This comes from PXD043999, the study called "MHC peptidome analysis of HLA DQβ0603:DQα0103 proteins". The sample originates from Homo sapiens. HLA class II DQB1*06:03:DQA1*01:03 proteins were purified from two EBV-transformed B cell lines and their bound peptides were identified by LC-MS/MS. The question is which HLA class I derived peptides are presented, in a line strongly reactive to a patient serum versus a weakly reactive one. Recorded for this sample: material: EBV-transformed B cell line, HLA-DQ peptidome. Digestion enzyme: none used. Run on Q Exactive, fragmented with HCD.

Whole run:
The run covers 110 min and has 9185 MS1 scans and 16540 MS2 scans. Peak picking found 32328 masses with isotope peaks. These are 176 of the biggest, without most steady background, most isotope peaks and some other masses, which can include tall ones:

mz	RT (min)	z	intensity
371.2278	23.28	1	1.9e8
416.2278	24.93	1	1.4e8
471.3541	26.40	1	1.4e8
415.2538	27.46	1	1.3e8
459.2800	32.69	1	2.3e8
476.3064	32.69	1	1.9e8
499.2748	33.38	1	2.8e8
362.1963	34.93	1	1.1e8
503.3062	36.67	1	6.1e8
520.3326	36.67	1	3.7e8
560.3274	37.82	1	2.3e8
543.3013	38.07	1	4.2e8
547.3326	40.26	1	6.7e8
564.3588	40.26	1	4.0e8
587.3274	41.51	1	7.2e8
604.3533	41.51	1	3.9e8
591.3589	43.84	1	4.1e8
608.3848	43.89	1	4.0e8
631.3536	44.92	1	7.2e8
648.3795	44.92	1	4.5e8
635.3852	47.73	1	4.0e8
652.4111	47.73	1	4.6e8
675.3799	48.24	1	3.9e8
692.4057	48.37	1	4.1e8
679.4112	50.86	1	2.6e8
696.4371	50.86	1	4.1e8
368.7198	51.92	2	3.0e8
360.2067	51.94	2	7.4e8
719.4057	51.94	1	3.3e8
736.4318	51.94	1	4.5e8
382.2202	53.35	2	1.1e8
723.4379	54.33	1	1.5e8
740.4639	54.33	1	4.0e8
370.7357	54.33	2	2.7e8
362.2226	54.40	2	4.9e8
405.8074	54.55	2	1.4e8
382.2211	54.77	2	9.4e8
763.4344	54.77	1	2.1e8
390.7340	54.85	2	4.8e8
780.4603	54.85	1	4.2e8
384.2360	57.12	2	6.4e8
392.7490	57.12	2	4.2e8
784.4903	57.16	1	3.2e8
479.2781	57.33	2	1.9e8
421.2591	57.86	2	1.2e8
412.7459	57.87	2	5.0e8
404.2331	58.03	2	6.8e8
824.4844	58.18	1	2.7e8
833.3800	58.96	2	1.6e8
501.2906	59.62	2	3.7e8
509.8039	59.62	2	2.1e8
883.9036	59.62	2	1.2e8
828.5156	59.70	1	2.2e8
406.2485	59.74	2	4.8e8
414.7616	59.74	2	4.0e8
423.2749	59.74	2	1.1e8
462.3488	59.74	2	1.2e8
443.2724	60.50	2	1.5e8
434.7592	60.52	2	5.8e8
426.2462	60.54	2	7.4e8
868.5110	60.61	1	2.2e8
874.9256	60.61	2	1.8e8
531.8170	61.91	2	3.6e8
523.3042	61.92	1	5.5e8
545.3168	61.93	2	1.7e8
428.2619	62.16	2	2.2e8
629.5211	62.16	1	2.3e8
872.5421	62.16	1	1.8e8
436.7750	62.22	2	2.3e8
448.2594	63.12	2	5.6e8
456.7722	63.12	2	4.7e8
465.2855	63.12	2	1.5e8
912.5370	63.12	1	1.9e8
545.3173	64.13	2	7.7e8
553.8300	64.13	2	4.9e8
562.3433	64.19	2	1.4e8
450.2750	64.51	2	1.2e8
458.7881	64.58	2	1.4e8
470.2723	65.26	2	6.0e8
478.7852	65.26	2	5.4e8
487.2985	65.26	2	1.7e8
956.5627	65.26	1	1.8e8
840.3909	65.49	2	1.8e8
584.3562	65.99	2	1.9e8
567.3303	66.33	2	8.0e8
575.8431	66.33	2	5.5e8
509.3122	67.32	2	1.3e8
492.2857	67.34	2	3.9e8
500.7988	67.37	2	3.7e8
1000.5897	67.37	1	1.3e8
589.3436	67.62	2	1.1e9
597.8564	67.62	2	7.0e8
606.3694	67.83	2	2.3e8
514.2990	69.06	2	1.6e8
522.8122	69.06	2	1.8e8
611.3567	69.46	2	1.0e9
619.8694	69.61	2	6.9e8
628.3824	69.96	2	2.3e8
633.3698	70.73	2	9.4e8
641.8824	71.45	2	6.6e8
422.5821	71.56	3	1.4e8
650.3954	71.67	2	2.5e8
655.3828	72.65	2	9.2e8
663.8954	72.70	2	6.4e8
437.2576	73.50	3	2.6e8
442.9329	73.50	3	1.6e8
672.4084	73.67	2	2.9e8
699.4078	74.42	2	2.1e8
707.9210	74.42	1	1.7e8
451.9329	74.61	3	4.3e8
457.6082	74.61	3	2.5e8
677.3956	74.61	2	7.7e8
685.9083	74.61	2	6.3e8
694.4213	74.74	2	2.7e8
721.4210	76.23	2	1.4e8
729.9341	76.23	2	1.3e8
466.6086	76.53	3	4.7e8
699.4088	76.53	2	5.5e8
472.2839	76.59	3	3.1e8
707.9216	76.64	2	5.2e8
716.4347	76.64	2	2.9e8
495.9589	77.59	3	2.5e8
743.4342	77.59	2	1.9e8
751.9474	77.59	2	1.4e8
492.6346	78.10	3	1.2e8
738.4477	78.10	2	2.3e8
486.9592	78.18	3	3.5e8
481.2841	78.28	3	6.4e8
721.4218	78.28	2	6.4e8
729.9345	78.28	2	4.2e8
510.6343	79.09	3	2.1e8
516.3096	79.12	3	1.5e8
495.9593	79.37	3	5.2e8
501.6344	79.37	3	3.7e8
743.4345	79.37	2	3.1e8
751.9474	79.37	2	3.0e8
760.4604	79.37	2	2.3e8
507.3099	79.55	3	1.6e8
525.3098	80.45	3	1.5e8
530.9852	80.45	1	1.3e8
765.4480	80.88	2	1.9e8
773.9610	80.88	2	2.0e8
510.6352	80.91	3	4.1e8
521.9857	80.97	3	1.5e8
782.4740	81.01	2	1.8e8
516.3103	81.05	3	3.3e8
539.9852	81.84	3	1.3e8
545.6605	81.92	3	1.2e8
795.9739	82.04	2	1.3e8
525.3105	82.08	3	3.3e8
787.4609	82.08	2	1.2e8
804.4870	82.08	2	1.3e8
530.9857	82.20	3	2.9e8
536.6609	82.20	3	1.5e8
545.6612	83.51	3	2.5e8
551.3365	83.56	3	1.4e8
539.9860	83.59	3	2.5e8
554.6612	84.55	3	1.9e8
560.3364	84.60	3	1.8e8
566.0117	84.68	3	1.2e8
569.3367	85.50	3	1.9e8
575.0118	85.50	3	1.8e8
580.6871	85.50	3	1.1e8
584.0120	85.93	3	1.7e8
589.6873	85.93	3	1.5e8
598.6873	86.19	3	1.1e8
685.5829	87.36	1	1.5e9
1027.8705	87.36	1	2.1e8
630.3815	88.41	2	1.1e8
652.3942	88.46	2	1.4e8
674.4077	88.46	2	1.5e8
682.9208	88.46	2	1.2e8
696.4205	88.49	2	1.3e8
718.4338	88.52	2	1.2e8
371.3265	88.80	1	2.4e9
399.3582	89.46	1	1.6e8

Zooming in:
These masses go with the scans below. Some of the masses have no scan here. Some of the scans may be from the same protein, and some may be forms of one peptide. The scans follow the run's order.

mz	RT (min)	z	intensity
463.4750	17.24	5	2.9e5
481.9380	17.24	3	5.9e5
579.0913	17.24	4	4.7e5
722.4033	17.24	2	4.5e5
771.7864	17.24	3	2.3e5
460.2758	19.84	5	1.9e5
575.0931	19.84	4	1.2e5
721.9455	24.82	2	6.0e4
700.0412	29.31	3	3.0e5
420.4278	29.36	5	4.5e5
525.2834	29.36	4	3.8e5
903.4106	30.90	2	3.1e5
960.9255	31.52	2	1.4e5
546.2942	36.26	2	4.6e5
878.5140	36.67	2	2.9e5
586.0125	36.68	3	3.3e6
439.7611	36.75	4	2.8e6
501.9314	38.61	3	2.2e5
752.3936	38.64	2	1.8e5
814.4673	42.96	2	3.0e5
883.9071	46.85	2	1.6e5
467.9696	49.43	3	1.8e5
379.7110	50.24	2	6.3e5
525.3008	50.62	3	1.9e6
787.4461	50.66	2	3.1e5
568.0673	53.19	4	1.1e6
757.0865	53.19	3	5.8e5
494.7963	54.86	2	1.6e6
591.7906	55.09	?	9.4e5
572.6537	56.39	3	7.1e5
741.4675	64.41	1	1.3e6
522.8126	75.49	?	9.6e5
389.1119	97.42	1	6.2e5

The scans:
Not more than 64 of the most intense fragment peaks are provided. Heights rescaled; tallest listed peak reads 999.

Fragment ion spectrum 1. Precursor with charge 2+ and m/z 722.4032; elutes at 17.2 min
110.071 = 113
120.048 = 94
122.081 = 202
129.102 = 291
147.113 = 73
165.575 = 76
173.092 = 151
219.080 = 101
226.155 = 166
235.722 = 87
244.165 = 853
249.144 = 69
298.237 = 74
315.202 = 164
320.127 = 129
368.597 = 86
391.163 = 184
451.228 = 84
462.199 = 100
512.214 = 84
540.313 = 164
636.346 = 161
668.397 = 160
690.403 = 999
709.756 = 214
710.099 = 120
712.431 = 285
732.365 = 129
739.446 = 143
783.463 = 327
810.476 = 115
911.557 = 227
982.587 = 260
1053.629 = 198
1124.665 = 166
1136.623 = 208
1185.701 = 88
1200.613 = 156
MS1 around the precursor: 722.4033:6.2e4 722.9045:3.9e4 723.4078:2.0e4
Proposed sequence: TAM[Oxidation]AAAKAPTKAAPK
ID confidence: 99%
Competing matches: -
Source protein: Large ribosomal subunit protein eL24 (RPL24, P83731)
Matched peaks: 690.403 (p-CH4SO²⁺); 244.165 (y2); 783.463 (y8); 129.102 (y1-H2O); 712.431 (y7); 982.587 (y10); 911.557 (y9); 1053.629 (y11); 391.163 (b4); 1124.665 (y12); 226.155 (y2-H2O); 315.202 (y3); 636.346 (y13²⁺); 1200.613 (b13); 173.092 (b2); 320.127 (b3); 732.365 (b8); 219.080 (internal AM[Oxidation]); 462.199 (b5); 147.113 (y1)

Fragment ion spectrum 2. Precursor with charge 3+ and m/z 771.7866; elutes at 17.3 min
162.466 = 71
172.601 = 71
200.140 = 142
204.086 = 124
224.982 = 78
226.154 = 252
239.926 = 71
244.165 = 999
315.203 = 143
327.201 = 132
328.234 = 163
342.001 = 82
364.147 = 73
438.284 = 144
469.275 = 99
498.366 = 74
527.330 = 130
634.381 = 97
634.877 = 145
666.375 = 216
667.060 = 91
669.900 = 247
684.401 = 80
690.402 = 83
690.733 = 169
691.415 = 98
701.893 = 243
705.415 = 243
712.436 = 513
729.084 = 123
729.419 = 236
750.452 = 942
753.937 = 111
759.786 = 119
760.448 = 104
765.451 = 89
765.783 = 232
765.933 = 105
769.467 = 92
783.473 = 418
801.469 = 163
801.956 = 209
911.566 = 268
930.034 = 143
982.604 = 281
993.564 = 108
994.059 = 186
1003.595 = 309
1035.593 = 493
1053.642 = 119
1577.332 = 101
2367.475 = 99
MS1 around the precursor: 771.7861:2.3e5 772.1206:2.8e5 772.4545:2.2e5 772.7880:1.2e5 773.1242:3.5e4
Compared with scan 1, the neutral mass is about 869.55 Da heavier. Shared peaks include scan 1's y2, y3, y7, y8, y9, y10 and y11.
Proposed sequence: KAKQASKKTAM[Oxidation]AAAKAPTKAAPK
ID confidence: 90%
Competing matches: -
Source protein: Large ribosomal subunit protein eL24 (RPL24, P83731)
Matched peaks: 244.165 (y2); 750.452 (p-CH4SO³⁺); 712.436 (y7); 1035.593 (b21²⁺); 783.473 (y8); 982.604 (y10); 911.566 (y9); 226.154 (y2-H2O); 701.893 (b14²⁺); 729.419 (y22³⁺ iso1); 765.783 (p-H2O³⁺); 666.375 (b13²⁺); 994.059 (y20²⁺ iso1); 801.469 (b16²⁺); 328.234 (b3); 438.284 (b4-H2O); 315.203 (y3); 200.140 (b2); 327.201 (internal PTK); 527.330 (b5); 729.084 (y22³⁺); 1053.642 (y11); 993.564 (y20²⁺); 469.275 (internal PTKAA)

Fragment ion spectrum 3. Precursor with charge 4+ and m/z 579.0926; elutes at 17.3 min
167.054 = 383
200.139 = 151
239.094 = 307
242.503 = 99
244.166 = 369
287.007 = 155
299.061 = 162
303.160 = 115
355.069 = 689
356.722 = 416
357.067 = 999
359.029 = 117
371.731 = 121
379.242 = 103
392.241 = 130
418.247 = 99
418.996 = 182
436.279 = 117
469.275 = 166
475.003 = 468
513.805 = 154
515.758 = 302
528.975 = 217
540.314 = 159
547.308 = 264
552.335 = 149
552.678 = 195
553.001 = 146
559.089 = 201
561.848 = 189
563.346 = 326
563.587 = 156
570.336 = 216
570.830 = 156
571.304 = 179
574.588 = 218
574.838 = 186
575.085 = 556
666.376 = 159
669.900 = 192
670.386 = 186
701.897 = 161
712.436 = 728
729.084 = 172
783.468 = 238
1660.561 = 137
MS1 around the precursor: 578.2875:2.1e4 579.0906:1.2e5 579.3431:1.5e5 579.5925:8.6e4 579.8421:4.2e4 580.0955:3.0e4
The same neutral mass as scan 2, in a different charge state and at about the same time. Recurring here: scan 2's b2, b13²⁺, b14²⁺, y2, y7, y8 and y22³⁺.
Proposed sequence: KAKQASKKTAM[Oxidation]AAAKAPTKAAPK
ID confidence: 90%
Competing matches: -
Source protein: Large ribosomal subunit protein eL24 (RPL24, P83731)
Matched peaks: 712.436 (y7); 356.722 (y7²⁺); 244.166 (y2); 783.468 (y8); 574.588 (p-H2O⁴⁺); 574.838 (p-NH3⁴⁺); 729.084 (y22³⁺); 469.275 (internal PTKAA); 701.897 (b14²⁺); 666.376 (b13²⁺); 200.139 (b2); 392.241 (y8²⁺); 371.731 (b7²⁺)

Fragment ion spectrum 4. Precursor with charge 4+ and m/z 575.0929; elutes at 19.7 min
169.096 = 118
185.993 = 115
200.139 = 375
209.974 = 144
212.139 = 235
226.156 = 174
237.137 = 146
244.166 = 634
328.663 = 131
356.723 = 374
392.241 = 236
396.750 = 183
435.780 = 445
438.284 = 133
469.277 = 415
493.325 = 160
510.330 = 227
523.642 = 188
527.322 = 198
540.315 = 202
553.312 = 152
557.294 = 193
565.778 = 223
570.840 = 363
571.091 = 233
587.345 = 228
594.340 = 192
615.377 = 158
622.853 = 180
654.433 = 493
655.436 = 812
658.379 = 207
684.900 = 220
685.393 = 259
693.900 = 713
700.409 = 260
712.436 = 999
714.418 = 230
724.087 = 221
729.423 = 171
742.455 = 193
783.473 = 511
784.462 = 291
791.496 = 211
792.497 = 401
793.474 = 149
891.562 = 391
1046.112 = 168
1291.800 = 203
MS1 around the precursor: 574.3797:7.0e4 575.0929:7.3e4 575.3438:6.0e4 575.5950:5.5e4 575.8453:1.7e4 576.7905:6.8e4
Relative to scan 2, this peptide measures about 16.00 Da lighter. The peaks in common include that scan's b2, b5, y2, y7 and y8. Moved by the same mass, divided by the ion's charge: scan 2's b13²⁺ to 658.379, b14²⁺ to 693.900, b16²⁺ to 793.474.
Proposed sequence: KAKQASKKTAMAAAKAPTKAAPK
ID confidence: 99%
Competing matches: -
Source protein: Large ribosomal subunit protein eL24 (RPL24, P83731)
Matched peaks: 712.436 (y7); 693.900 (b14²⁺); 244.166 (y2); 783.473 (y8); 435.780 (b8²⁺); 469.277 (internal PTKAA); 200.139 (b2); 356.723 (y7²⁺); 570.840 (p-NH3⁴⁺); 784.462 (b16-H2O²⁺); 685.393 (b21³⁺); 392.241 (y8²⁺); 571.091 (p-NH3⁴⁺ iso1); 714.418 (y15²⁺); 587.345 (b11²⁺); 684.900 (b14-H2O²⁺); 658.379 (b13²⁺); 527.322 (b5); 742.455 (b7); 622.853 (b12²⁺); 226.156 (y2-H2O); 615.377 (y6); 793.474 (b16²⁺); 438.284 (b4-H2O); 169.096 (internal AP)

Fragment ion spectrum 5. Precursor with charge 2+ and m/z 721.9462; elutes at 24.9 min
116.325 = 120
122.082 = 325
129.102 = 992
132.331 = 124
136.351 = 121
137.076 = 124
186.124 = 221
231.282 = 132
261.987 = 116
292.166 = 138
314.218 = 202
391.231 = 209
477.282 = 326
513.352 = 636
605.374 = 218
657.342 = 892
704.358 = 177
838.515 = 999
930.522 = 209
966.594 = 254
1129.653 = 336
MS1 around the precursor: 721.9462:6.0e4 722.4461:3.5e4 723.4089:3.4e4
Proposed sequence: GKKYKPLDLRPK
ID confidence: 90%
Competing matches: -
Source protein: Large ribosomal subunit protein uL29 (RPL35, P42766)
Matched peaks: 838.515 (y7); 129.102 (y1-H2O); 513.352 (y4); 1129.653 (y9); 477.282 (b4); 966.594 (y8); 186.124 (b2); 605.374 (b5); 314.218 (b3); 292.166 (internal KY)

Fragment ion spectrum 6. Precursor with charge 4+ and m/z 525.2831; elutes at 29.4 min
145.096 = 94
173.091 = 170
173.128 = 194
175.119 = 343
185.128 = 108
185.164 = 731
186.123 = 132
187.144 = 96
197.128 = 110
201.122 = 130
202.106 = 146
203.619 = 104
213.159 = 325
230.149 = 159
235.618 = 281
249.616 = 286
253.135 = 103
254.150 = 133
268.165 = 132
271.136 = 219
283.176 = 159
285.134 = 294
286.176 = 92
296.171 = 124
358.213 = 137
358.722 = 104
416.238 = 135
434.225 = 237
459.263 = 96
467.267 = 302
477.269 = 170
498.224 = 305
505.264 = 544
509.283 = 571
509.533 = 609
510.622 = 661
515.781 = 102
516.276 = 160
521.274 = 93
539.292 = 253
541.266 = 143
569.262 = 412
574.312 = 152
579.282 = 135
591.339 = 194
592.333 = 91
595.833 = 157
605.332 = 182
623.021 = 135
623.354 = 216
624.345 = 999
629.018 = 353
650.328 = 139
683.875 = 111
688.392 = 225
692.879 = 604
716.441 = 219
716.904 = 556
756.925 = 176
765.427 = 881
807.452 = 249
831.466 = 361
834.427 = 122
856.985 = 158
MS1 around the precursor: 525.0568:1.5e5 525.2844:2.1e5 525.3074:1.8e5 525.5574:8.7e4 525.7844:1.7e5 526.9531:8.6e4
Proposed sequence: GRM[Oxidation]HAPGKGLSQSALPYRR
ID confidence: 98%
Competing matches: -
Source protein: Small ribosomal subunit protein uS15 (RPS13, P62277)
Matched peaks: 624.345 (y11²⁺); 765.427 (y14²⁺); 510.622 (y14³⁺); 509.533 (p-CH4SO⁴⁺ iso1); 509.283 (p-CH4SO⁴⁺); 716.904 (y13²⁺); 505.264 (b5-CH4SO); 569.262 (b5); 175.119 (y1); 498.224 (b4); 285.134 (b5²⁺); 249.616 (b4²⁺); 539.292 (y9²⁺); 434.225 (b4-CH4SO); 688.392 (y12²⁺); 591.339 (y4); 283.176 (internal PGK); 595.833 (y10²⁺); 574.312 (y4-NH3); 541.266 (a5); 296.171 (y4²⁺); 459.263 (y12³⁺)

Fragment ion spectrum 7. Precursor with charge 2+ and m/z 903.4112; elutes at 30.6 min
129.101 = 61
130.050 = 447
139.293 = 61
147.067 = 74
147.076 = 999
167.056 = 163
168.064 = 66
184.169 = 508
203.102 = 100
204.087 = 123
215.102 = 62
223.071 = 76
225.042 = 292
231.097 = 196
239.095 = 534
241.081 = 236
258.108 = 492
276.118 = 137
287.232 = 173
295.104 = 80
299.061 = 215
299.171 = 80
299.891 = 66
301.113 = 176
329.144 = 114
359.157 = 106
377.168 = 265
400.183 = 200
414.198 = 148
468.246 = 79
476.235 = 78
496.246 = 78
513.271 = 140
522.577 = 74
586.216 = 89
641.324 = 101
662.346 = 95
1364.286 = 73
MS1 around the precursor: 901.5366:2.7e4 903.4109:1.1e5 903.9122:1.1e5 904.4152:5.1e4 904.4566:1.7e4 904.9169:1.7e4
Proposed sequence: VDNALQSGNSQESVTEQ
ID confidence: 99%
Competing matches: -
Source protein: Immunoglobulin kappa constant (IGKC, P01834) (or a close relative)
Matched peaks: 147.076 (y1); 258.108 (y2-H2O); 130.050 (y1-NH3); 377.168 (y3); 400.183 (b4); 231.097 (internal TE); 301.113 (internal DNA); 414.198 (internal DNAL); 513.271 (b5); 276.118 (y2); 329.144 (b3); 359.157 (y3-H2O); 641.324 (b6); 203.102 (internal TE-CO); 299.171 (internal NAL); 476.235 (y4); 496.246 (b5-NH3); 215.102 (b2)

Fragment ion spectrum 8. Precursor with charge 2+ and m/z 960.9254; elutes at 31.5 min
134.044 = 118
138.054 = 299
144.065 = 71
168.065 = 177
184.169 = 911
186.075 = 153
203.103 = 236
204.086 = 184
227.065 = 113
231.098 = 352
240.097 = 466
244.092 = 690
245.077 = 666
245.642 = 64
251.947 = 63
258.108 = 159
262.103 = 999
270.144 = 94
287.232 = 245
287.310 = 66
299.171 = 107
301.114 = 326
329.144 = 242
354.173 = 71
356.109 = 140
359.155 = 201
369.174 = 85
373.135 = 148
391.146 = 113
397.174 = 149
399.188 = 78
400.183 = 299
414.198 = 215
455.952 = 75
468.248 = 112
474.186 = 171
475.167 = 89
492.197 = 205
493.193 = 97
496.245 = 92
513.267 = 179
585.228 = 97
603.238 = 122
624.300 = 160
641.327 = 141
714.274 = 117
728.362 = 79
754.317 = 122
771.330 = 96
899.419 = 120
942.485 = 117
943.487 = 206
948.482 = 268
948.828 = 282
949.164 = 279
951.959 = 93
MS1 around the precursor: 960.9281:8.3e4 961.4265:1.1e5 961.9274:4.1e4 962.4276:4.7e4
Against scan 7, this peptide measures about 115.03 Da heavier. Recurring here: scan 7's b3, b4, b5 and b6. Shifted by that mass: that scan's y1 to 262.103 (y2 here), y2 to 391.146 (y3 here), y3 to 492.197 (y4 here).
Proposed sequence: VDNALQSGNSQESVTEQD
ID confidence: 99%
Competing matches: -
Source protein: Immunoglobulin kappa constant (IGKC, P01834) (or a close relative)
Matched peaks: 262.103 (y2); 244.092 (y2-H2O); 245.077 (y2-NH3); 301.114 (internal DNA); 400.183 (b4); 329.144 (b3); 414.198 (internal DNAL); 492.197 (y4); 359.155 (internal TEQ); 513.267 (b5); 474.186 (y4-H2O); 624.300 (b6-NH3); 373.135 (y3-H2O); 641.327 (b6); 899.419 (b9); 134.044 (y1); 391.146 (y3); 299.171 (internal NAL); 496.245 (b5-NH3); 475.167 (y4-NH3); 728.362 (b7)

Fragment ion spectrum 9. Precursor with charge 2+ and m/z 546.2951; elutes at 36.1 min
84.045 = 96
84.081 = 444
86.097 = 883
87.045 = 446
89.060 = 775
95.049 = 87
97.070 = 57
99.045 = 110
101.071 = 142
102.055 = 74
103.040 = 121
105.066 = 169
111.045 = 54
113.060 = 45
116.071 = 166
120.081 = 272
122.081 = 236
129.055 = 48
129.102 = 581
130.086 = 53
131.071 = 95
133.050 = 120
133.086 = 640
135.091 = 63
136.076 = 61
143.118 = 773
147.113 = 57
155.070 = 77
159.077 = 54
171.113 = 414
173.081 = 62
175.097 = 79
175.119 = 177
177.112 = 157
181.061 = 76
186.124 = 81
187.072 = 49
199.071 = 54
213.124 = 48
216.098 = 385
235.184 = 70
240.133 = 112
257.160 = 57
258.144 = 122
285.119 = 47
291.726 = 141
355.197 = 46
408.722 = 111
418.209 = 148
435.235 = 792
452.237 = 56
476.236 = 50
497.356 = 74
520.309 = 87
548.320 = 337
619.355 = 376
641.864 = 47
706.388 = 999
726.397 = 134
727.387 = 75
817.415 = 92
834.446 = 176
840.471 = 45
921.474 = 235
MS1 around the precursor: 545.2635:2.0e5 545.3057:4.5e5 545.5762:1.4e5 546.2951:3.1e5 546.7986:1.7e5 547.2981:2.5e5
Proposed sequence: GLSQSALPYR
ID confidence: 99%
Competing matches: -
Source protein: Small ribosomal subunit protein uS15 (RPS13, P62277)
Matched peaks: 706.388 (y6); 86.097 (imm L/I); 435.235 (y3); 143.118 (a2); 171.113 (b2); 216.098 (internal SQ); 619.355 (y5); 548.320 (y4); 921.474 (y8); 175.119 (y1); 834.446 (y7); 418.209 (y3-NH3); 101.071 (imm Q); 258.144 (b3); 240.133 (b3-H2O); 408.722 (y7-H2O²⁺); 84.045 (imm Q-NH3); 817.415 (y7-NH3); 136.076 (imm Y); 452.237 (y8-H2O²⁺); 159.077 (internal SA)

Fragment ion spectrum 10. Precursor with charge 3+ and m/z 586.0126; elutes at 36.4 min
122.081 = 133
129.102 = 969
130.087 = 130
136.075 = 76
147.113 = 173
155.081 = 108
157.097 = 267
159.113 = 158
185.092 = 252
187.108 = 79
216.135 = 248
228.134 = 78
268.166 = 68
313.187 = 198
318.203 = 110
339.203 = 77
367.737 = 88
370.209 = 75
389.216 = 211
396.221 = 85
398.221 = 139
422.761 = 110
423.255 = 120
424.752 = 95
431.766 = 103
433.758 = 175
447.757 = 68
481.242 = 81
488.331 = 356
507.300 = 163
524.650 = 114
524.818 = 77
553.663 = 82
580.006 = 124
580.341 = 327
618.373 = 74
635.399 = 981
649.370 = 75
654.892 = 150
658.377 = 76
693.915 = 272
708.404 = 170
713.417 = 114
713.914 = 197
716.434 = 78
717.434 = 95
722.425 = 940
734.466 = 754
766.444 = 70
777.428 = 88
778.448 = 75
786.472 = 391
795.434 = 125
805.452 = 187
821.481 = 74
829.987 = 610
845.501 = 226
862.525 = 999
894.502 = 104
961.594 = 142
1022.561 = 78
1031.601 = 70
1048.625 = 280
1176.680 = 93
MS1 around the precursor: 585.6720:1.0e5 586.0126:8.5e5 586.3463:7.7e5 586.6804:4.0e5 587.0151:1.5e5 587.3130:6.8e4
Proposed sequence: PSKGPLQSVQVFGRKK
ID confidence: 99%
Competing matches: -
Source protein: Small ribosomal subunit protein uS9 (RPS16, P62249)
Matched peaks: 862.525 (y7); 635.399 (y5); 129.102 (y1-H2O); 722.425 (y13²⁺); 734.466 (y6); 829.987 (y15²⁺); 786.472 (y14²⁺); 488.331 (y4); 580.341 (b6); 1048.625 (y9); 693.915 (y12²⁺); 157.097 (b3²⁺); 185.092 (b2); 216.135 (internal SK); 845.501 (y7-NH3); 389.216 (b8-H2O²⁺); 313.187 (b3); 713.914 (y13-NH3²⁺); 147.113 (y1); 708.404 (b7); 159.113 (internal SV-CO); 961.594 (y8); 398.221 (b8²⁺); 130.087 (y1-NH3); 795.434 (b8); 580.006 (p-H2O³⁺); 423.255 (y7-NH3²⁺); 713.417 (y13-H2O²⁺); 524.650 (y14³⁺); 318.203 (y5²⁺); 155.081 (internal GP); 894.502 (b9); 431.766 (y7²⁺); 717.434 (y6-NH3); 1176.680 (y10); 777.428 (b8-H2O); 367.737 (y6²⁺); 396.221 (internal GPLQ); 553.663 (y15³⁺); 187.108 (internal SV); 228.134 (internal VQ); 1022.561 (b10); 524.818 (y9²⁺); 339.203 (internal PLQ); 370.209 (b4); 618.373 (y5-NH3); 821.481 (y15-NH3²⁺); 1031.601 (y9-NH3); 447.757 (b9²⁺); 268.166 (internal GPL)

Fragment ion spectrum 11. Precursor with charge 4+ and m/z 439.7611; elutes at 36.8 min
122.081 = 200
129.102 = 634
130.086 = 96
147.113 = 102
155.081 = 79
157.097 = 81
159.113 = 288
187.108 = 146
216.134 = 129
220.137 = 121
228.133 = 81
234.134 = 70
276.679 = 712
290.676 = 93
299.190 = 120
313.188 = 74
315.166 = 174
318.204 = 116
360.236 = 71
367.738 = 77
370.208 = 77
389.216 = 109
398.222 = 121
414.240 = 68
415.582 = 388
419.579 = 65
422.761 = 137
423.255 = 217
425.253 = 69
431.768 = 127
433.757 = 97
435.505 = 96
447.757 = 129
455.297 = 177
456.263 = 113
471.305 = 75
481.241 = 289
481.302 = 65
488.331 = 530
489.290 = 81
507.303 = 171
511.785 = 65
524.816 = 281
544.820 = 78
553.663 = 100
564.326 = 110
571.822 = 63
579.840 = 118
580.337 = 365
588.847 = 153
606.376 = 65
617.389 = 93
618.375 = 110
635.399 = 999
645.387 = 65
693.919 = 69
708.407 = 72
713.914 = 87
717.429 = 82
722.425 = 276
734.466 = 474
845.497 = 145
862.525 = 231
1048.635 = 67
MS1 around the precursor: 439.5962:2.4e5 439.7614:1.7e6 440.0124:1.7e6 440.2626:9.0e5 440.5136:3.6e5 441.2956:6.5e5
Same neutral mass as scan 10, in a different charge state and at about the same time. The peaks in common include scan 10's y6²⁺, y7, y7²⁺, y9, y9²⁺, y12²⁺, y13²⁺ and y15³⁺.
Proposed sequence: PSKGPLQSVQVFGRKK
ID confidence: 99%
Competing matches: -
Source protein: Small ribosomal subunit protein uS9 (RPS16, P62249)
Matched peaks: 635.399 (y5); 129.102 (y1-H2O); 488.331 (y4); 734.466 (y6); 580.337 (b6); 159.113 (internal SV-CO); 524.816 (y9²⁺); 722.425 (y13²⁺); 862.525 (y7); 423.255 (y7-NH3²⁺); 315.166 (internal QSV); 588.847 (y10²⁺); 187.108 (internal SV); 845.497 (y7-NH3); 447.757 (b9²⁺); 216.134 (internal SK); 431.768 (y7²⁺); 398.222 (b8²⁺); 579.840 (y10-H2O²⁺); 318.204 (y5²⁺); 618.375 (y5-NH3); 389.216 (b8-H2O²⁺); 147.113 (y1); 553.663 (y15³⁺); 435.505 (p-NH3⁴⁺); 130.086 (y1-NH3); 290.676 (b6²⁺); 713.914 (y13-NH3²⁺); 489.290 (internal FGRK); 157.097 (b3²⁺); 228.133 (internal VQ); 155.081 (internal GP); 370.208 (b4); 367.738 (y6²⁺); 471.305 (y4-NH3); 313.188 (b3); 708.407 (b7); 234.134 (b5²⁺); 693.919 (y12²⁺); 1048.635 (y9); 645.387 (y11²⁺); 511.785 (b10²⁺); 481.302 (y8²⁺)

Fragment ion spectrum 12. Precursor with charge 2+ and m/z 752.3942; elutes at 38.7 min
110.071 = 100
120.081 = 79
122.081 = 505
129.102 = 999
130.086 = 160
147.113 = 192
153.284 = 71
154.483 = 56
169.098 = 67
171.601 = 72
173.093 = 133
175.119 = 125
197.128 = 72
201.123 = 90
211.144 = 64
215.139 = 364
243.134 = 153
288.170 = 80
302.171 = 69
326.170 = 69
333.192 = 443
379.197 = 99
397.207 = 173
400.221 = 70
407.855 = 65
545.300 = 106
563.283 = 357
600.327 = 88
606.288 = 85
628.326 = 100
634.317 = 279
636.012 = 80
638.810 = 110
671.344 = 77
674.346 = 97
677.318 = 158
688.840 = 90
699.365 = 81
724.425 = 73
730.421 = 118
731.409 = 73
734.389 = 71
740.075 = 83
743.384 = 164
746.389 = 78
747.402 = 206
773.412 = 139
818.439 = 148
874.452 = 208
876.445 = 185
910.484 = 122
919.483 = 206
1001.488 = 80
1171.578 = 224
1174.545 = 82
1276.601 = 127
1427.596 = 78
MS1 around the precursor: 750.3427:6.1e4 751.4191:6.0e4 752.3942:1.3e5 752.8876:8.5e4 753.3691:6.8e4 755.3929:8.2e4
Proposed sequence: KVGDDIAKATGDWK
ID confidence: 99%
Competing matches: -
Source protein: Large ribosomal subunit protein uL11 (RPL12, P30050)
Matched peaks: 129.102 (y1-H2O); 333.192 (y2); 1171.578 (b12); 147.113 (y1); 876.445 (y8); 743.384 (p-H2O²⁺); 130.086 (y1-NH3); 677.318 (y6); 1276.601 (y12); 638.810 (y12²⁺); 628.326 (b6); 606.288 (y5); 699.365 (b7); 400.221 (b4); 211.144 (b2-NH3)

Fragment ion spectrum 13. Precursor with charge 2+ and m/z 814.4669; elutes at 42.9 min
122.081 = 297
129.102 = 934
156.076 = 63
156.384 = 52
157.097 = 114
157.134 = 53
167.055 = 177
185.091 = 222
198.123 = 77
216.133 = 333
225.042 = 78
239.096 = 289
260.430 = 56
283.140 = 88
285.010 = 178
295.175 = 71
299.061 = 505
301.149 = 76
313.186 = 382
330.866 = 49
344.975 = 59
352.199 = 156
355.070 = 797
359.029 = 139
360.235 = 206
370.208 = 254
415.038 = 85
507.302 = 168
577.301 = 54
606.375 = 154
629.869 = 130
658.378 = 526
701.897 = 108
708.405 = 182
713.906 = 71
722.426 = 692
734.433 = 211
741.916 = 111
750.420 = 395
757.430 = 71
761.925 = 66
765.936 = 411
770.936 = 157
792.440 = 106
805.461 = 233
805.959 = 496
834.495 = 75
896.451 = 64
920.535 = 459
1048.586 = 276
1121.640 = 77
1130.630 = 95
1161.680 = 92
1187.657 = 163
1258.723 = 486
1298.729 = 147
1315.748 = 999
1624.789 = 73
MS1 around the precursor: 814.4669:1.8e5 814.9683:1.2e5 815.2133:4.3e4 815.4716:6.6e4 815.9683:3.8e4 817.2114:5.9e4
Against scan 11, the neutral mass is about 128.10 Da lighter. Shared peaks include scan 11's b3, b4 and b7. Moved by the same mass: that scan's y4 to 360.235 (y3 here), y5 to 507.302 (y4 here), y6 to 606.375 (y5 here), y7 to 734.433 (y6 here), y9 to 920.535 (y8 here).
Proposed sequence: PSKGPLQSVQVFGRK
ID confidence: 99%
Competing matches: -
Source protein: Small ribosomal subunit protein uS9 (RPS16, P62249)
Matched peaks: 1315.748 (y12); 129.102 (y1-H2O); 722.426 (y13²⁺); 658.378 (y12²⁺); 805.959 (p-NH3²⁺); 1258.723 (y11); 920.535 (y8); 765.936 (y14²⁺); 313.186 (b3); 216.133 (internal SK); 1048.586 (y9); 370.208 (b4); 805.461 (p-H2O²⁺); 185.091 (b2); 734.433 (y6); 360.235 (y3); 708.405 (b7); 507.302 (y4); 352.199 (b4-H2O); 606.375 (y5); 1298.729 (y12-NH3); 629.869 (y11²⁺); 157.097 (a2); 1161.680 (y10); 198.123 (internal SK-H2O); 1121.640 (b11); 713.906 (y13-NH3²⁺); 757.430 (y14-NH3²⁺); 295.175 (b3-H2O)

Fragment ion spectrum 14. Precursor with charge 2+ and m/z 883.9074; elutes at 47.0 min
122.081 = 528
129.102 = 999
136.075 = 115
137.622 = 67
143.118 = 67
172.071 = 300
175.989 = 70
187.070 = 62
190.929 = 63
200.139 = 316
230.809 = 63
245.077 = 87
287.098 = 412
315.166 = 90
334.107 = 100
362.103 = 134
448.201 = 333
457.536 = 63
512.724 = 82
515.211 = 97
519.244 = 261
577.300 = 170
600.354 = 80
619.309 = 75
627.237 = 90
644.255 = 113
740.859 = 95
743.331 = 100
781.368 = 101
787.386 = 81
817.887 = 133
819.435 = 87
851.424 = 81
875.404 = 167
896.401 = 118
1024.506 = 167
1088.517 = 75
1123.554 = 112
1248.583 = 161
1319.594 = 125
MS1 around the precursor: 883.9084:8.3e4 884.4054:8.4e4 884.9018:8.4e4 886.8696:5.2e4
Proposed sequence: NGDLDEVKDYVAKGED
ID confidence: 99%
Competing matches: -
Source protein: Myotrophin (MTPN, P58546)
Matched peaks: 287.098 (b3); 448.201 (y4); 200.139 (internal AK); 172.071 (b2); 519.244 (y5); 875.404 (p-NH3²⁺); 1024.506 (y9); 1248.583 (b11); 817.887 (y15-H2O²⁺); 1319.594 (b12); 896.401 (y8); 136.075 (imm Y); 644.255 (b6); 1123.554 (y10); 781.368 (y7); 743.331 (b7); 515.211 (b5); 740.859 (y13²⁺); 315.166 (internal KGE); 627.237 (b6-NH3); 245.077 (y2-H2O); 187.070 (internal GE)

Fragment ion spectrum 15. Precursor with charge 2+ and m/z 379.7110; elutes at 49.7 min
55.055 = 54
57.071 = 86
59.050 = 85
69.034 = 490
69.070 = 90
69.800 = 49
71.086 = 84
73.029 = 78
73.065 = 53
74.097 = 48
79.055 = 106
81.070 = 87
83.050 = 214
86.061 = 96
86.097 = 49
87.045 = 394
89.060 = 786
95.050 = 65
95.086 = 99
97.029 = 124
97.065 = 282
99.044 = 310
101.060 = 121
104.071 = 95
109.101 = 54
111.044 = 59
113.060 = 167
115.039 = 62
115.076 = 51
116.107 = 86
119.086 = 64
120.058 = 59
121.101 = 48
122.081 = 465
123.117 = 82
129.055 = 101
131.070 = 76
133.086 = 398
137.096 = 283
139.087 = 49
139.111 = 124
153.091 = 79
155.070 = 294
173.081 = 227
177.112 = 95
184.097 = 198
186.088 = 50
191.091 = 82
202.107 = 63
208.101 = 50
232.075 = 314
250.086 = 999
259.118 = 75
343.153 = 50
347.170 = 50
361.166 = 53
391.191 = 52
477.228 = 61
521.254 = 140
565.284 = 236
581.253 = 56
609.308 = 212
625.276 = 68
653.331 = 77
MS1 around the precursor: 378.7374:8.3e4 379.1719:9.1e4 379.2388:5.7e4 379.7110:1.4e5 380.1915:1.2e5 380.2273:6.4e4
Proposed sequence: no peptide assigned

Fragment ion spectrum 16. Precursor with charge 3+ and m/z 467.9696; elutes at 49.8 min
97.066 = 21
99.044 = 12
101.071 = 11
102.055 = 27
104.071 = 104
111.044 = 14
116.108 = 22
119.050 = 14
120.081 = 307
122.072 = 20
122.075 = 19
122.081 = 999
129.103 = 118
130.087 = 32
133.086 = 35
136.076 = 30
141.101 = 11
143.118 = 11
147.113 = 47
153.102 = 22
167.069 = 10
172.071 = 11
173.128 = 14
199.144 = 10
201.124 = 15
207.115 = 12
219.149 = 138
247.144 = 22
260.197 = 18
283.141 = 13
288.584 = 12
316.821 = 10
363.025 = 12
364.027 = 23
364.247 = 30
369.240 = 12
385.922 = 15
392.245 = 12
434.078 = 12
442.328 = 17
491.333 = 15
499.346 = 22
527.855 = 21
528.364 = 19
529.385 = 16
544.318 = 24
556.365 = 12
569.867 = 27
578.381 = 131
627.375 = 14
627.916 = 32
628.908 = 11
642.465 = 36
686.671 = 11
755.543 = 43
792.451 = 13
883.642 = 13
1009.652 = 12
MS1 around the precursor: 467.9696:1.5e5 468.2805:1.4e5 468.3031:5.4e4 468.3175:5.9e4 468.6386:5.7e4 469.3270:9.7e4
Proposed sequence: FVTGNKILRILK
ID confidence: 99%
Competing matches: -
Source protein: Small ribosomal subunit protein uS15 (RPS13, P62277)
Matched peaks: 120.081 (imm F); 219.149 (a2); 578.381 (y10²⁺); 129.103 (y1-H2O); 147.113 (y1); 755.543 (y6); 642.465 (y5); 627.916 (y11²⁺); 130.087 (y1-NH3); 569.867 (y10-NH3²⁺); 499.346 (y8²⁺); 247.144 (b2); 527.855 (y9²⁺); 260.197 (y2); 442.328 (y7²⁺); 529.385 (y4); 385.922 (y10³⁺); 883.642 (y7)

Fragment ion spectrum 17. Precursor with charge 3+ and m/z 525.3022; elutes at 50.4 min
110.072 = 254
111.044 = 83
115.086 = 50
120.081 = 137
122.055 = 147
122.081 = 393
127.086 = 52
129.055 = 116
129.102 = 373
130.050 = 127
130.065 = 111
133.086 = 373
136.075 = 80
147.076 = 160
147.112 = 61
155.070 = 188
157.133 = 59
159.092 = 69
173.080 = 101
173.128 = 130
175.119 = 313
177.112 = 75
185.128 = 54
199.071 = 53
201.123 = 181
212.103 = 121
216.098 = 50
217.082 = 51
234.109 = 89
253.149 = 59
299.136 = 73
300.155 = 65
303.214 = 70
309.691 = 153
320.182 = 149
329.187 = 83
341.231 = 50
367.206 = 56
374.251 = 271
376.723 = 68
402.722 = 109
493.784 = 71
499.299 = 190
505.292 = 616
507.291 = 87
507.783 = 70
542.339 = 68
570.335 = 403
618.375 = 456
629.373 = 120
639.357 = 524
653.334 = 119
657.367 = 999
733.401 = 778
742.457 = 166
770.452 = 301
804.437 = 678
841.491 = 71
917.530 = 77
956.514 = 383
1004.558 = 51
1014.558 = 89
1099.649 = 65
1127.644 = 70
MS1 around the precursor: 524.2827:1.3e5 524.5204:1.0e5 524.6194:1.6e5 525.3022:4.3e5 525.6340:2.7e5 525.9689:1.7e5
Proposed sequence: RAITGASLADIMAKR
ID confidence: 98%
Competing matches: -
Source protein: Large ribosomal subunit protein eL24 (RPL24, P83731)
Matched peaks: 657.367 (b7); 733.401 (y6); 804.437 (y7); 505.292 (y4); 639.357 (b7-H2O); 618.375 (y5); 570.335 (b6); 956.514 (b10); 175.119 (y1); 770.452 (b8); 374.251 (y3); 499.299 (b5); 201.123 (internal SL); 742.457 (a8); 309.691 (y5²⁺); 320.182 (b7-H2O²⁺); 173.128 (internal SL-CO); 629.373 (a7); 402.722 (y7²⁺); 329.187 (b7²⁺); 917.530 (y8); 841.491 (b9); 303.214 (y2); 542.339 (a6); 376.723 (b8-H2O²⁺); 300.155 (internal LAD); 253.149 (y4²⁺); 157.133 (internal AI-CO); 367.206 (y6²⁺); 185.128 (internal AI); 1004.558 (y9); 216.098 (internal GAS); 341.231 (b3)

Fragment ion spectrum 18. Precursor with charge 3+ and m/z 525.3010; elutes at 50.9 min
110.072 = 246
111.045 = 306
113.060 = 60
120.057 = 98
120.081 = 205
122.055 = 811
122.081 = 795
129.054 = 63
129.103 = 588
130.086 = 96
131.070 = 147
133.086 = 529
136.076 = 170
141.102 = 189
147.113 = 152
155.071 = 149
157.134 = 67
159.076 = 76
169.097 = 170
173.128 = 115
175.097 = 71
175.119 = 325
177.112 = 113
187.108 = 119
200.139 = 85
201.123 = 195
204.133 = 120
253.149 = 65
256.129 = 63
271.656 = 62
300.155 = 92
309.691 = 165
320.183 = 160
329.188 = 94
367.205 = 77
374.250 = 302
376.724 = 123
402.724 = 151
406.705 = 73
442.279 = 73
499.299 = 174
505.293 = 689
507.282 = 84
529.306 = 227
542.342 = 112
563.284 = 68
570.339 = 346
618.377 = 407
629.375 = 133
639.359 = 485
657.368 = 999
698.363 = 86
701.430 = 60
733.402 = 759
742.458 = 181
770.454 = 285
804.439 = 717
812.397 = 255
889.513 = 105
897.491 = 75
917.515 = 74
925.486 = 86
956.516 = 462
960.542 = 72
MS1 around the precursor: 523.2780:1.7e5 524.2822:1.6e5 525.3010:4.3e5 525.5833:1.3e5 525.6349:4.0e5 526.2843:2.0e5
Same precursor as scan 17. Recurring here: that scan's y4²⁺, y5, y5²⁺, y6, y6²⁺, y7, y7²⁺ and y8.
Proposed sequence: RAITGASLADIMAKR
ID confidence: 99%
Competing matches: -
Source protein: Large ribosomal subunit protein eL24 (RPL24, P83731)
Matched peaks: 657.368 (b7); 733.402 (y6); 804.439 (y7); 505.293 (y4); 639.359 (b7-H2O); 956.516 (b10); 618.377 (y5); 570.339 (b6); 175.119 (y1); 374.250 (y3); 770.454 (b8); 201.123 (internal SL); 742.458 (a8); 499.299 (b5); 309.691 (y5²⁺); 320.183 (b7-H2O²⁺); 402.724 (y7²⁺); 629.375 (a7); 376.724 (b8-H2O²⁺); 173.128 (internal SL-CO); 542.342 (a6); 329.188 (b7²⁺); 300.155 (internal LAD); 200.139 (internal AK); 367.205 (y6²⁺); 159.076 (internal TG); 917.515 (y8); 442.279 (b4); 253.149 (y4²⁺)

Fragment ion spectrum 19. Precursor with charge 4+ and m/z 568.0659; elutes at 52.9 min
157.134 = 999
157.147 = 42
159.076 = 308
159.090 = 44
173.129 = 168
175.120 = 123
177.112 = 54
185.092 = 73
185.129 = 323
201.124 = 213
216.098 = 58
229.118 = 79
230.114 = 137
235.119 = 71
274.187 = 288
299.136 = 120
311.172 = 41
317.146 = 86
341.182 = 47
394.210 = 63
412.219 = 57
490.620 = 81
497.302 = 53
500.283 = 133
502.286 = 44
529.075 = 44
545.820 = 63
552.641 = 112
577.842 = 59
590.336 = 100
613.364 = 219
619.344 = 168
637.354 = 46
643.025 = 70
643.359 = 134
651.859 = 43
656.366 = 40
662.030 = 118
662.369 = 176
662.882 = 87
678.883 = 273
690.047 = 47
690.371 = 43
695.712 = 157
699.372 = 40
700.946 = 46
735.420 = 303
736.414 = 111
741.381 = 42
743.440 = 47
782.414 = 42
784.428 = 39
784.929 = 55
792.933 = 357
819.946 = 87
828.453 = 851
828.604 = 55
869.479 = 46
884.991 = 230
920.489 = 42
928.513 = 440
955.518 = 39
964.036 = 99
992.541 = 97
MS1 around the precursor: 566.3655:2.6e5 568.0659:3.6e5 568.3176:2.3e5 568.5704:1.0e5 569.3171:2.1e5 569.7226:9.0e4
Proposed sequence: AITGASLADIMAKRNQKPEVR
ID confidence: 99%
Competing matches: -
Source protein: Large ribosomal subunit protein eL24 (RPL24, P83731)
Matched peaks: 157.134 (a2); 828.453 (y14²⁺); 928.513 (y16²⁺); 792.933 (y13²⁺); 185.129 (b2); 159.076 (internal TG); 735.420 (y12²⁺); 274.187 (y2); 678.883 (y11²⁺); 884.991 (y15²⁺); 613.364 (y10²⁺); 201.124 (internal SL); 662.369 (y18³⁺ iso1); 173.129 (internal SL-CO); 619.344 (y16³⁺); 695.712 (y19³⁺); 230.114 (internal TGA); 643.359 (y17³⁺ iso1); 500.283 (y4); 175.120 (y1); 662.030 (y18³⁺); 552.641 (y14³⁺); 590.336 (y15³⁺); 964.036 (y17²⁺); 992.541 (y18²⁺); 819.946 (y14-NH3²⁺); 317.146 (internal TGAS); 490.620 (y12³⁺); 229.118 (internal DI); 643.025 (y17³⁺); 577.842 (y9²⁺); 216.098 (internal GAS); 784.929 (y13-NH3²⁺ iso1); 782.414 (b9-H2O); 784.428 (y13-NH3²⁺); 955.518 (y17-NH3²⁺)

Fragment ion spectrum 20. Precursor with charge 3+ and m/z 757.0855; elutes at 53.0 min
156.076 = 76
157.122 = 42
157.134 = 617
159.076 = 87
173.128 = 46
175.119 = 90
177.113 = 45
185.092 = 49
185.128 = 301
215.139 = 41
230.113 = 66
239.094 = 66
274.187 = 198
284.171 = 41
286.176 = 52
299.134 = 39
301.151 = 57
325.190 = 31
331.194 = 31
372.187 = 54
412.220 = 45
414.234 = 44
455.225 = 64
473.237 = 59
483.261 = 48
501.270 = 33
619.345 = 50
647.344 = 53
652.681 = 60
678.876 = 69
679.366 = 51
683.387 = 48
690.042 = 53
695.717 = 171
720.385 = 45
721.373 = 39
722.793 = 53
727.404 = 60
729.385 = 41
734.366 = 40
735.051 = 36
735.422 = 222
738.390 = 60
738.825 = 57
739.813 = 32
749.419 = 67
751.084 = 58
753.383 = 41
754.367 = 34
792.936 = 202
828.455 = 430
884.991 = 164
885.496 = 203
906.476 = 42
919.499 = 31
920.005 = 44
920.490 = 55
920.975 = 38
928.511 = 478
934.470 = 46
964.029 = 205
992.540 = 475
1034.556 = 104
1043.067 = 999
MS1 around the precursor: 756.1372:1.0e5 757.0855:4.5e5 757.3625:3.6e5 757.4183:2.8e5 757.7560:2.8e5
Same neutral mass as scan 19, in a different charge state and at about the same time. Shared peaks include that scan's y12²⁺, y13²⁺, y14²⁺, y15²⁺, y16²⁺, y17²⁺, y18²⁺ and y19³⁺.
Proposed sequence: AITGASLADIMAKRNQKPEVR
ID confidence: 99%
Competing matches: -
Source protein: Large ribosomal subunit protein eL24 (RPL24, P83731)
Matched peaks: 1043.067 (y19²⁺); 157.134 (a2); 928.511 (y16²⁺); 992.540 (y18²⁺); 828.455 (y14²⁺); 185.128 (b2); 735.422 (y12²⁺); 964.029 (y17²⁺); 885.496 (b17²⁺); 792.936 (y13²⁺); 274.187 (y2); 695.717 (y19³⁺); 884.991 (y15²⁺); 1034.556 (y19-NH3²⁺); 175.119 (y1); 159.076 (internal TG); 678.876 (y11²⁺); 230.113 (internal TGA); 751.084 (p-H2O³⁺); 286.176 (b3); 483.261 (b6-H2O); 414.234 (b5); 920.005 (y16-NH3²⁺); 215.139 (internal IT); 501.270 (b6); 919.499 (y16-H2O²⁺); 325.190 (b4-H2O)

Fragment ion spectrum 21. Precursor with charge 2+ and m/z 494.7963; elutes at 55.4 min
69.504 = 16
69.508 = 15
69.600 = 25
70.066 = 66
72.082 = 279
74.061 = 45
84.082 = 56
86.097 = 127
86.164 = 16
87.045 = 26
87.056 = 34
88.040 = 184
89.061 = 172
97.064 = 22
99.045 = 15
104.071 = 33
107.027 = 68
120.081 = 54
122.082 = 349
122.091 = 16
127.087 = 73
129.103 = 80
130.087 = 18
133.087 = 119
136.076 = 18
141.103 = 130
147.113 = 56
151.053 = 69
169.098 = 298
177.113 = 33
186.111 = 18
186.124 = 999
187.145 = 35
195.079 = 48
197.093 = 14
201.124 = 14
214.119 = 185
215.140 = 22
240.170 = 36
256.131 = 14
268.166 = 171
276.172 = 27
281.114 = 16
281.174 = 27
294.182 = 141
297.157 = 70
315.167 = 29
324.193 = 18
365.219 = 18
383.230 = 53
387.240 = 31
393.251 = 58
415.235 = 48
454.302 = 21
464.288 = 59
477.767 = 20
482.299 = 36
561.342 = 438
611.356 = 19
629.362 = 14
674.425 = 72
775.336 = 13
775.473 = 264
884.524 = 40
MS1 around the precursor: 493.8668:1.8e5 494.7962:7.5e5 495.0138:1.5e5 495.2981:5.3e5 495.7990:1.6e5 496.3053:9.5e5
Proposed sequence: no peptide assigned

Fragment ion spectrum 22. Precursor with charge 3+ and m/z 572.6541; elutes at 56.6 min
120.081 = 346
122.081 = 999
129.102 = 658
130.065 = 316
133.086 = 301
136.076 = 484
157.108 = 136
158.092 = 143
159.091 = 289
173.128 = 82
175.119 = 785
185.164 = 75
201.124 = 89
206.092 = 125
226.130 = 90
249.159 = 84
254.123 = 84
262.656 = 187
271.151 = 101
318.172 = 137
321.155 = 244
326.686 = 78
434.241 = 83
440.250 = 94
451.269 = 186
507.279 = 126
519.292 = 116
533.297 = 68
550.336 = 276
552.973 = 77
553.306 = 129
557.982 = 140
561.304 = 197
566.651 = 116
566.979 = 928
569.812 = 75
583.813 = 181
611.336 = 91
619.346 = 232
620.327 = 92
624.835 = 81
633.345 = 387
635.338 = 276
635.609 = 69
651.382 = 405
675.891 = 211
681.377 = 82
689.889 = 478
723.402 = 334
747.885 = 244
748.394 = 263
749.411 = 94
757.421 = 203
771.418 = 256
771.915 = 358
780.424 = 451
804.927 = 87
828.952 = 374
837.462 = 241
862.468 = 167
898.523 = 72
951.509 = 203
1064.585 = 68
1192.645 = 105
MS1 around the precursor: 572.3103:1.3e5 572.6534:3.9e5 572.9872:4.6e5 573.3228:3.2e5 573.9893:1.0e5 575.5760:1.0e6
Proposed sequence: RNPRQINWTVLYR
ID confidence: 99%
Competing matches: -
Source protein: Large ribosomal subunit protein eL24 (RPL24, P83731)
Matched peaks: 566.979 (p-NH3³⁺); 175.119 (y1); 136.076 (imm Y); 689.889 (b11²⁺); 780.424 (y12²⁺); 651.382 (y5); 633.345 (b10²⁺); 771.915 (y12-NH3²⁺); 723.402 (y11²⁺); 159.091 (imm W); 550.336 (y4); 635.338 (b5-NH3); 771.418 (b12²⁺); 321.155 (y2-NH3); 837.462 (y6); 951.509 (y7); 262.656 (b4²⁺); 451.269 (y3); 583.813 (b9²⁺); 862.468 (b7-NH3); 158.092 (y1-NH3); 318.172 (b5-NH3²⁺); 157.108 (y1-H2O); 507.279 (b4-NH3); 566.651 (p-H2O³⁺); 1192.645 (y9); 271.151 (b2); 440.250 (b7²⁺); 201.124 (internal TV); 254.123 (b2-NH3); 434.241 (y3-NH3); 681.377 (b11-NH3²⁺); 173.128 (internal TV-CO); 624.835 (b10-NH3²⁺); 326.686 (b5²⁺); 533.297 (b8²⁺); 1064.585 (y8)

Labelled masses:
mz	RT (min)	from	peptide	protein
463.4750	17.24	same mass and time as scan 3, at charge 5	KAKQASKKTAM[Oxidation]AAAKAPTKAAPK	RPL24
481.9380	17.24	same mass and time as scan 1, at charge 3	TAM[Oxidation]AAAKAPTKAAPK	RPL24
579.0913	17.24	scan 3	KAKQASKKTAM[Oxidation]AAAKAPTKAAPK	RPL24
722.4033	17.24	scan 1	TAM[Oxidation]AAAKAPTKAAPK	RPL24
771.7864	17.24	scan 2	KAKQASKKTAM[Oxidation]AAAKAPTKAAPK	RPL24
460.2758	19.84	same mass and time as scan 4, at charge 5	KAKQASKKTAMAAAKAPTKAAPK	RPL24
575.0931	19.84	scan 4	KAKQASKKTAMAAAKAPTKAAPK	RPL24
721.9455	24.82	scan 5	GKKYKPLDLRPK	RPL35
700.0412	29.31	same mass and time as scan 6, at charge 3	GRM[Oxidation]HAPGKGLSQSALPYRR	RPS13
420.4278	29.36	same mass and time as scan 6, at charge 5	GRM[Oxidation]HAPGKGLSQSALPYRR	RPS13
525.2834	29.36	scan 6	GRM[Oxidation]HAPGKGLSQSALPYRR	RPS13
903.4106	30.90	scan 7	VDNALQSGNSQESVTEQ	IGKC (or a close relative)
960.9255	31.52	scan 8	VDNALQSGNSQESVTEQD	IGKC (or a close relative)
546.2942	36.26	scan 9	GLSQSALPYR	RPS13
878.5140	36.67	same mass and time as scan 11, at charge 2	PSKGPLQSVQVFGRKK	RPS16
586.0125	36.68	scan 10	PSKGPLQSVQVFGRKK	RPS16
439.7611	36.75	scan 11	PSKGPLQSVQVFGRKK	RPS16
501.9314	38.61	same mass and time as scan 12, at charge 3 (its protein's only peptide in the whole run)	KVGDDIAKATGDWK	RPL12 (rests on one peptide)
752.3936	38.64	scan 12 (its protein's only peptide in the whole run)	KVGDDIAKATGDWK	RPL12 (rests on one peptide)
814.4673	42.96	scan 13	PSKGPLQSVQVFGRK	RPS16
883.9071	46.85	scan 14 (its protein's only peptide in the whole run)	NGDLDEVKDYVAKGED	MTPN (rests on one peptide)
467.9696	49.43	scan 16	FVTGNKILRILK	RPS13
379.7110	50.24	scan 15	unknown	-
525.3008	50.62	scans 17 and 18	RAITGASLADIMAKR	RPL24
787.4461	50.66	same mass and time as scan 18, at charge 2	RAITGASLADIMAKR	RPL24
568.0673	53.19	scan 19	AITGASLADIMAKRNQKPEVR	RPL24
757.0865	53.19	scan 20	AITGASLADIMAKRNQKPEVR	RPL24
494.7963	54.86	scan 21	unknown	-
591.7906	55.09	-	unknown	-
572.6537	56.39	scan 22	RNPRQINWTVLYR	RPL24
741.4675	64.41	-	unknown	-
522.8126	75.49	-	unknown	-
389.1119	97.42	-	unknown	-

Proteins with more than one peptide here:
- Scans 1, 2, 3, 4, 17, 18, 19, 20 and 22: 5 peptides of Large ribosomal subunit protein eL24 (RPL24, P83731). These scans cover residues 44-56, 80-101 and 117-139 of its 157 residues.
- Scans 6, 9 and 16: 3 peptides of Small ribosomal subunit protein uS15 (RPS13, P62277). These scans cover residues 2-20 and 65-76 of its 151 residues.
- Scans 7 and 8: 2 peptides of Immunoglobulin kappa constant (IGKC, P01834). These scans cover residues 43-60 of its 107 residues. Each could also come from a close relative.
- Scans 10, 11 and 13: 2 peptides of Small ribosomal subunit protein uS9 (RPS16, P62249). These scans cover residues 2-17 of its 146 residues.